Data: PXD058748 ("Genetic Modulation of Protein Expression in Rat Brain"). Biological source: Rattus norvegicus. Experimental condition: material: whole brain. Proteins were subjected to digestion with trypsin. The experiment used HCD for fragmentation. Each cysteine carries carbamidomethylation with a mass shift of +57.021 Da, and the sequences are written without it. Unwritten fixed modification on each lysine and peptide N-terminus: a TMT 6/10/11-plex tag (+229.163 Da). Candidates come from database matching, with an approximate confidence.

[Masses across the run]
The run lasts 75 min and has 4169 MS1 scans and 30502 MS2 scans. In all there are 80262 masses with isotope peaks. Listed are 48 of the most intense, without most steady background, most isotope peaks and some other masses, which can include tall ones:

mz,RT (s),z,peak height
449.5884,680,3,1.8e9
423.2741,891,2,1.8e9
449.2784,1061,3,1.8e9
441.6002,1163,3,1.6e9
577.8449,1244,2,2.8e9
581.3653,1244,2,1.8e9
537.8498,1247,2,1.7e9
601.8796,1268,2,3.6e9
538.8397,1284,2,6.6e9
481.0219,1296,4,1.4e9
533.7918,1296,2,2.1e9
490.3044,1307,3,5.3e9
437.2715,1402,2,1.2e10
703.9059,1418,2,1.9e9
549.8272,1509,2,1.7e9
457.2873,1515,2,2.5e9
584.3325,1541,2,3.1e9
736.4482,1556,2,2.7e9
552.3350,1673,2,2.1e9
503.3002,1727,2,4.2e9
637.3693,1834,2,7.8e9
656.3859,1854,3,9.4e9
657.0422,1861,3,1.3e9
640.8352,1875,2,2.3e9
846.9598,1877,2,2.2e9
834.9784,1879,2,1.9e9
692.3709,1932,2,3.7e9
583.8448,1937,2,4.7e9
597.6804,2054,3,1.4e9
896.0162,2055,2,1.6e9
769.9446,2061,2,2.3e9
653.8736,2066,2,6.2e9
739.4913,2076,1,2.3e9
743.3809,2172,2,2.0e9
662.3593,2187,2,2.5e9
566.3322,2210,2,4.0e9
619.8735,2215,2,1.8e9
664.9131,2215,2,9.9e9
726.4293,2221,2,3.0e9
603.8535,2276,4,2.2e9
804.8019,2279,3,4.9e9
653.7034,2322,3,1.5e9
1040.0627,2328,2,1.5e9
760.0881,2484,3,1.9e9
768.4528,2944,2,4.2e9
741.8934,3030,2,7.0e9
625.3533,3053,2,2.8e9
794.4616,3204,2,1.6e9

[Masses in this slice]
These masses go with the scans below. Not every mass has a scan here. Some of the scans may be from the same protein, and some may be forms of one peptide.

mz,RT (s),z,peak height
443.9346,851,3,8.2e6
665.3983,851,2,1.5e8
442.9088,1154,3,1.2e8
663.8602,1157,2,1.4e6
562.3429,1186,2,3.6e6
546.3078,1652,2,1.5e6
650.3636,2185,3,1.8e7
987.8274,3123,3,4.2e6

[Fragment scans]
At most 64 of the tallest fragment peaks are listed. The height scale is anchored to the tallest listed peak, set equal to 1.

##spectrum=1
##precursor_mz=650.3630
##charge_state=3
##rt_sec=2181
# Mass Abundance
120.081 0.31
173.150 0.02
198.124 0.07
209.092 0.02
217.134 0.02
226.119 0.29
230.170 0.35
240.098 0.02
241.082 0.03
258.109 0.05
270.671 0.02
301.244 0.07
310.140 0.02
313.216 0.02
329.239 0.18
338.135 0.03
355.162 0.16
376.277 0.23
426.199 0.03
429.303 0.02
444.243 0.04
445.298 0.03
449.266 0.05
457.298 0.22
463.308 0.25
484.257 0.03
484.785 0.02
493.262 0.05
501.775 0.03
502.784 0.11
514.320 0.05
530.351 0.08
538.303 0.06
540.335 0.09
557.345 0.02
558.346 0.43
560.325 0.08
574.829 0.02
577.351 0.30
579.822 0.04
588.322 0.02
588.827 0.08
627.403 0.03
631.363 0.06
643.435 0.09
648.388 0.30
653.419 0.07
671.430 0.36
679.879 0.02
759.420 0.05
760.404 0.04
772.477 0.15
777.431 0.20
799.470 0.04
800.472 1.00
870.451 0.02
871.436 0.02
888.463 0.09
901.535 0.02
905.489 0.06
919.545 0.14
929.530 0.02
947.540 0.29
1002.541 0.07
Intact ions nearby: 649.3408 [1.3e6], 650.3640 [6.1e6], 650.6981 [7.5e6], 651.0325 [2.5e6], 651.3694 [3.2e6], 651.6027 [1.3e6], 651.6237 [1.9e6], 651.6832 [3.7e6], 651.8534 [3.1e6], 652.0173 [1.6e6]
Peak labels: 376.28 [y1 +K], 463.31 [y2 +S], 577.35 [y3 +N], 648.39 [y4 +A], 777.43 [y5 +E], 905.49 [y6 +Q], 1002.54 [y7 +P], 501.78 [y7²⁺], 329.24 [b1 +V], 457.30 [b2 +Q], 558.35 [b3 +T], 671.43 [b4 +L], 800.47 [b5 +E], 947.54 [b6 +F], 445.30 [y2-H2O], 560.33 [y3-NH3], 631.36 [y4-NH3], 759.42 [y5-H2O], 760.40 [y5-NH3], 888.46 [y6-NH3], 444.24 [y6-H2O²⁺], 493.26 [y7-NH3²⁺], 540.34 [b3-H2O], 653.42 [b4-H2O], 929.53 [b6-H2O], 301.24 [a1], 429.30 [a2], 530.35 [a3], 643.44 [a4], 772.48 [a5], 919.55 [a6], 198.12 [internal PQ-CO], 226.12 [internal PQ], 240.10 [internal QE-H2O], 258.11 [internal QE], 355.16 [internal PQE], 426.20 [internal PQEA], 120.08 [F immonium], 230.17 [cleaved tag]
Peptide: VQTLEFPQEANSK (confidence 99%)
Protein: small monomeric GTPase (Rab33a, D3ZCU8)

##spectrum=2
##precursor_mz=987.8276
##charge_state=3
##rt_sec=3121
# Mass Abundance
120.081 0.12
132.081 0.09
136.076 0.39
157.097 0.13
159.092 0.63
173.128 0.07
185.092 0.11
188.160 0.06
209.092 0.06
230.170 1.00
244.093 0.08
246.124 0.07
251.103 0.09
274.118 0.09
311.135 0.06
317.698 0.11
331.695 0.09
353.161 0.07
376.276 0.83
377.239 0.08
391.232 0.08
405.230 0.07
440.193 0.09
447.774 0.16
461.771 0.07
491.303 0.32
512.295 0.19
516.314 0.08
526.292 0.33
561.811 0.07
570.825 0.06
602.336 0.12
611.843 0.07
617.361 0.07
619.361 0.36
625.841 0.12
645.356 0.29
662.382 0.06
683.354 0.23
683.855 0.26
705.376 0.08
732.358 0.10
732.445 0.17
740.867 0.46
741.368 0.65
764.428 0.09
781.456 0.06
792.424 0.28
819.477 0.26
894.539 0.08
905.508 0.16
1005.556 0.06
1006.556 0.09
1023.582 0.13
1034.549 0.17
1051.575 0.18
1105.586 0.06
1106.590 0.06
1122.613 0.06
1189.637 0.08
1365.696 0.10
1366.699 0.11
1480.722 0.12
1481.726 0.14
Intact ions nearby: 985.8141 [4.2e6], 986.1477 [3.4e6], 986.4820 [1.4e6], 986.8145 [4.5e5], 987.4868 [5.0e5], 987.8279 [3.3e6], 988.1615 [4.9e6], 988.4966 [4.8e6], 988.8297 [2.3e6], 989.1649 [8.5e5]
Peak labels: 376.28 [y1 +K], 491.30 [y2 +D], 619.36 [y3 +Q], 732.45 [y4 +L], 819.48 [y5 +S], 1005.56 [y6 +W], 1189.64 [y8 +PS], 377.24 [b1 +F], 662.38 [b3 +RE], 331.70 [b3²⁺], 405.23 [b4²⁺ +F], 461.77 [b5²⁺ +L], 1051.58 [b6 +E], 526.29 [b6²⁺], 1122.61 [b7 +A], 561.81 [b7²⁺], 625.84 [b8²⁺ +Q], 1365.70 [b9 +D], 683.35 [b9²⁺], 1480.72 [b10 +D], 740.87 [b10²⁺], 602.34 [y3-NH3], 516.31 [b2-NH3], 645.36 [b3-NH3], 792.42 [b4-NH3], 905.51 [b5-NH3], 1034.55 [b6-NH3], 1105.59 [b7-NH3], 732.36 [b10-NH3²⁺], 1023.58 [a6], 157.10 [internal PS-CO], 185.09 [internal PS], 244.09 [internal QD], 246.12 [internal SW-CO], 274.12 [internal SW], 120.08 [F immonium], 136.08 [Y immonium], 159.09 [W immonium], 230.17 [cleaved tag], 683.86 [b9²⁺+i], 741.37 [b10²⁺+i], 1106.59 [b7-NH3+i], 1366.70 [b9+i], 1481.73 [b10+i]
Peptide: FREFLEAQDDYEPSWSLQDK (confidence 99%)
Protein: ADP-ribosylation factor GTPase-activating protein 1 (Arfgap1, Q62848)

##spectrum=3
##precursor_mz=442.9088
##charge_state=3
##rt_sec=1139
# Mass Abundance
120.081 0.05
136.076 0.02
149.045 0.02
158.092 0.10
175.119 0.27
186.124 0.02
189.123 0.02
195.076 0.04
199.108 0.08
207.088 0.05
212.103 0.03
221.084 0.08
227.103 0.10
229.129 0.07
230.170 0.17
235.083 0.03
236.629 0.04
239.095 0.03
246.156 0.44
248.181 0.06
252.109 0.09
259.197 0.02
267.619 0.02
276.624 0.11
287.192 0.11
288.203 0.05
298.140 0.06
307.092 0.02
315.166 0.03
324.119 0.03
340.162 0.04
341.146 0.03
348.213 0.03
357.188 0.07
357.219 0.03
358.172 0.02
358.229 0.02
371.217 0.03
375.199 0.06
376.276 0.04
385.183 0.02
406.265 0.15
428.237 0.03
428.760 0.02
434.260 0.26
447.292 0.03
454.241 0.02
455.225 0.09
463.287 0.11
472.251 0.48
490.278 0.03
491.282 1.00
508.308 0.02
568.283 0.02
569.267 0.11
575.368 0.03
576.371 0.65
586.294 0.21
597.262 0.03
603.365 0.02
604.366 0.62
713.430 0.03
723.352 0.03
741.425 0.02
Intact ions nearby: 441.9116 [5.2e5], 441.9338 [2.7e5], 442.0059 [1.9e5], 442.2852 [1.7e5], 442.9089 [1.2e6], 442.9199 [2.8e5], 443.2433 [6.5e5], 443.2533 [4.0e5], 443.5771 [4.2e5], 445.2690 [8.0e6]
Peak labels: 175.12 [y1 +R], 246.16 [y2 +A], 375.20 [y3 +E], 472.25 [y4 +P], 236.63 [y4²⁺], 586.29 [y5 +N], 723.35 [y6 +H], 287.19 [b1 +G], 434.26 [b2 +F], 491.28 [b3 +G], 604.37 [b4 +L], 741.43 [b5 +H], 371.22 [b5²⁺], 428.24 [b6²⁺ +N], 158.09 [y1-NH3], 229.13 [y2-NH3], 357.19 [y3-H2O], 358.17 [y3-NH3], 454.24 [y4-H2O], 455.23 [y4-NH3], 568.28 [y5-H2O], 569.27 [y5-NH3], 259.20 [a1], 406.27 [a2], 463.29 [a3], 576.37 [a4], 713.43 [a5], 199.11 [internal PE-CO], 212.10 [internal NP], 227.10 [internal PE], 252.11 [internal HN], 298.14 [internal PEA], 341.15 [internal NPE], 120.08 [F immonium], 230.17 [cleaved tag]
Peptide: GFGLHNPEAR (confidence 99%)
Protein: Inactive dipeptidyl peptidase 10 (Dpp10, Q6Q629)

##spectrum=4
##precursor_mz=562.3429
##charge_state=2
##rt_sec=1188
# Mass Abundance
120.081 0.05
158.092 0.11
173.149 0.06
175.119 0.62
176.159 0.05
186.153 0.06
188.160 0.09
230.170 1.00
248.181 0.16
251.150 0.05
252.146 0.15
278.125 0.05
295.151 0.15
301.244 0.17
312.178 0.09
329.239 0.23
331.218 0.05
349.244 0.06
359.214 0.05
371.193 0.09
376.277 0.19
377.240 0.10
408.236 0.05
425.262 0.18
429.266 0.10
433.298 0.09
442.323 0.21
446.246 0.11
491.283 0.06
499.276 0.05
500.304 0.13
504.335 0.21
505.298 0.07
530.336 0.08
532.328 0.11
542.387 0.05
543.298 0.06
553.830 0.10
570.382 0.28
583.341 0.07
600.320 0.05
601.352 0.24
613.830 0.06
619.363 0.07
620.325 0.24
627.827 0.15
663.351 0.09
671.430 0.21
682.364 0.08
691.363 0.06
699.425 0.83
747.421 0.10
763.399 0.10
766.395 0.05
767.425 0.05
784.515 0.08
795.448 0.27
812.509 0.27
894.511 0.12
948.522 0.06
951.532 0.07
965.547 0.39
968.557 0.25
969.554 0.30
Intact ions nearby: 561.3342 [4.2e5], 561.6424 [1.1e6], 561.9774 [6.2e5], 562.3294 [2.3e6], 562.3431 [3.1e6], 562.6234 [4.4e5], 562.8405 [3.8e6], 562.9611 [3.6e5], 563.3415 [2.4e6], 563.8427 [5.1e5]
Peak labels: 175.12 [y1 +R], 312.18 [y2 +H], 425.26 [y3 +I], 682.36 [y5 +QE], 795.45 [y6 +L], 329.24 [b1 +V], 442.32 [b2 +L], 570.38 [b3 +Q], 699.43 [b4 +E], 812.51 [b5 +I], 158.09 [y1-NH3], 295.15 [y2-NH3], 408.24 [y3-NH3], 301.24 [a1], 542.39 [a3], 671.43 [a4], 784.52 [a5], 553.83 [p-NH3²⁺], 371.19 [internal LQE], 230.17 [cleaved tag]
Peptide: VLQEIHR (confidence 99%)
Protein: Inactive dipeptidyl peptidase 10 (Dpp10, Q6Q629)

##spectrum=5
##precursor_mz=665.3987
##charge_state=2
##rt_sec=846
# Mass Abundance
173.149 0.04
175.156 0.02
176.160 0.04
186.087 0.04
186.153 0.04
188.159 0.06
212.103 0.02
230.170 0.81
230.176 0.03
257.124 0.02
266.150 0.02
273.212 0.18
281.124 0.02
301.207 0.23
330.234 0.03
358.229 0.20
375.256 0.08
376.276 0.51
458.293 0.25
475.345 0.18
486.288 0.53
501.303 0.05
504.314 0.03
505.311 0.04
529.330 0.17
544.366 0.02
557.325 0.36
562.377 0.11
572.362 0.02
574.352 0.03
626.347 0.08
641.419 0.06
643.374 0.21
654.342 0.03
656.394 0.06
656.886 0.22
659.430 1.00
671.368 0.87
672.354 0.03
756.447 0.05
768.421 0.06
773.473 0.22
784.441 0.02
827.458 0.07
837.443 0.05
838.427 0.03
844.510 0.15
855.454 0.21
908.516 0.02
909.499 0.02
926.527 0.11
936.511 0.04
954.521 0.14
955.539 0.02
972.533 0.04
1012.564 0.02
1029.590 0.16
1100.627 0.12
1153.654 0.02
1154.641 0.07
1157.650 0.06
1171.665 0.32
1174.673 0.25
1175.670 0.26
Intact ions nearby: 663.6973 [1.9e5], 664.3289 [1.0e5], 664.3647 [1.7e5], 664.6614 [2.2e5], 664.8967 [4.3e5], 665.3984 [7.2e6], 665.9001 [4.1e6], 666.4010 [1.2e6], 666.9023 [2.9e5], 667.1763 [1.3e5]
Peak labels: 376.28 [y1 +K], 475.35 [y2 +V], 562.38 [y3 +S], 659.43 [y4 +P], 773.47 [y5 +N], 844.51 [y6 +A], 1029.59 [y8 +GQ], 301.21 [b1 +A], 358.23 [b2 +G], 486.29 [b3 +Q], 557.33 [b4 +A], 671.37 [b5 +N], 768.42 [b6 +P], 855.45 [b7 +S], 954.52 [b8 +V], 544.37 [y3-H2O], 641.42 [y4-H2O], 756.45 [y5-NH3], 955.54 [y7-NH3], 1012.56 [y8-NH3], 654.34 [b5-NH3], 837.44 [b7-H2O], 838.43 [b7-NH3], 936.51 [b8-H2O], 273.21 [a1], 330.23 [a2], 458.29 [a3], 529.33 [a4], 643.37 [a5], 827.46 [a7], 926.53 [a8], 656.39 [p-H2O²⁺], 656.89 [p-NH3²⁺], 186.09 [internal GQ], 212.10 [internal NP], 257.12 [internal GQA], 230.17 [cleaved tag]
Peptide: AGQANPSVK (confidence 99%)
Protein: Inactive dipeptidyl peptidase 10 (Dpp10, Q6Q629)

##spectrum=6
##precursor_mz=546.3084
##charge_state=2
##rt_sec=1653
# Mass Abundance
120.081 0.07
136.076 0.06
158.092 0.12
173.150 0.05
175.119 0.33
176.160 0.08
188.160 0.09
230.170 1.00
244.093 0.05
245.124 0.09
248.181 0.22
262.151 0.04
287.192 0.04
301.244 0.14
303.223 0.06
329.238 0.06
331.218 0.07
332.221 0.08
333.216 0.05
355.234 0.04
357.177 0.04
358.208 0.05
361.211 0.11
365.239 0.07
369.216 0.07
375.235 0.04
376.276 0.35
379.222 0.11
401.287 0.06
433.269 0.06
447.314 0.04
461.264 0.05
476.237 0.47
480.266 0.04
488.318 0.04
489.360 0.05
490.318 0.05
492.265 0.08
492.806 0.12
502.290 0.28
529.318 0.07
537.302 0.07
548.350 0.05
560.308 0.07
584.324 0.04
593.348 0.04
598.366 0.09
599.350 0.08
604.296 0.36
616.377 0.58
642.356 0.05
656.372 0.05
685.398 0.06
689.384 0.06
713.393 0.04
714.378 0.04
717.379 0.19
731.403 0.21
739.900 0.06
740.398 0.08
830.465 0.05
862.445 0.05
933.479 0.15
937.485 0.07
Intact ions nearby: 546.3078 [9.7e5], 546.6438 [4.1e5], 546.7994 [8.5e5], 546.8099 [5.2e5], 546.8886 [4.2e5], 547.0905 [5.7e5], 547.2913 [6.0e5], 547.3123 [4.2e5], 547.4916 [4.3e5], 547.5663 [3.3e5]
Peak labels: 175.12 [y1 +R], 262.15 [y2 +S], 375.24 [y3 +I], 488.32 [y4 +I], 616.38 [y5 +Q], 731.40 [y6 +D], 361.21 [b1 +M], 476.24 [b2 +D], 604.30 [b3 +Q], 717.38 [b4 +I], 830.47 [b5 +I], 158.09 [y1-NH3], 245.12 [y2-NH3], 358.21 [y3-NH3], 598.37 [y5-H2O], 599.35 [y5-NH3], 713.39 [y6-H2O], 714.38 [y6-NH3], 333.22 [a1], 689.38 [a4], 537.30 [p-H2O²⁺], 244.09 [internal DQ], 355.23 [internal QII], 357.18 [internal DQI], 230.17 [cleaved tag]
Peptide: MDQIISR (confidence 99%)
Protein: RCG23054 (rCG_23054, A6KN79)

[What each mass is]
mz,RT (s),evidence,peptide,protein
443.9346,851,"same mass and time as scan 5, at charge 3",AGQANPSVK,Dpp10
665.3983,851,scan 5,AGQANPSVK,Dpp10
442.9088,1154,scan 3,GFGLHNPEAR,Dpp10
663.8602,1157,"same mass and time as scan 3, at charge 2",GFGLHNPEAR,Dpp10
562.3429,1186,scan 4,VLQEIHR,Dpp10
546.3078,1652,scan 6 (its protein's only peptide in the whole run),MDQIISR,RCG23054 (A6KN79) (rests on one peptide)
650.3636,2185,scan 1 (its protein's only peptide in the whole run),VQTLEFPQEANSK,Rab33a (rests on one peptide)
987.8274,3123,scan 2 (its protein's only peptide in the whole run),FREFLEAQDDYEPSWSLQDK,Arfgap1 (rests on one peptide)

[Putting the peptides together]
- Scans 3, 4 and 5: 3 peptides of Inactive dipeptidyl peptidase 10 (Dpp10, Q6Q629). These scans cover residues 78-87, 285-293 and 611-617 of its 796 residues.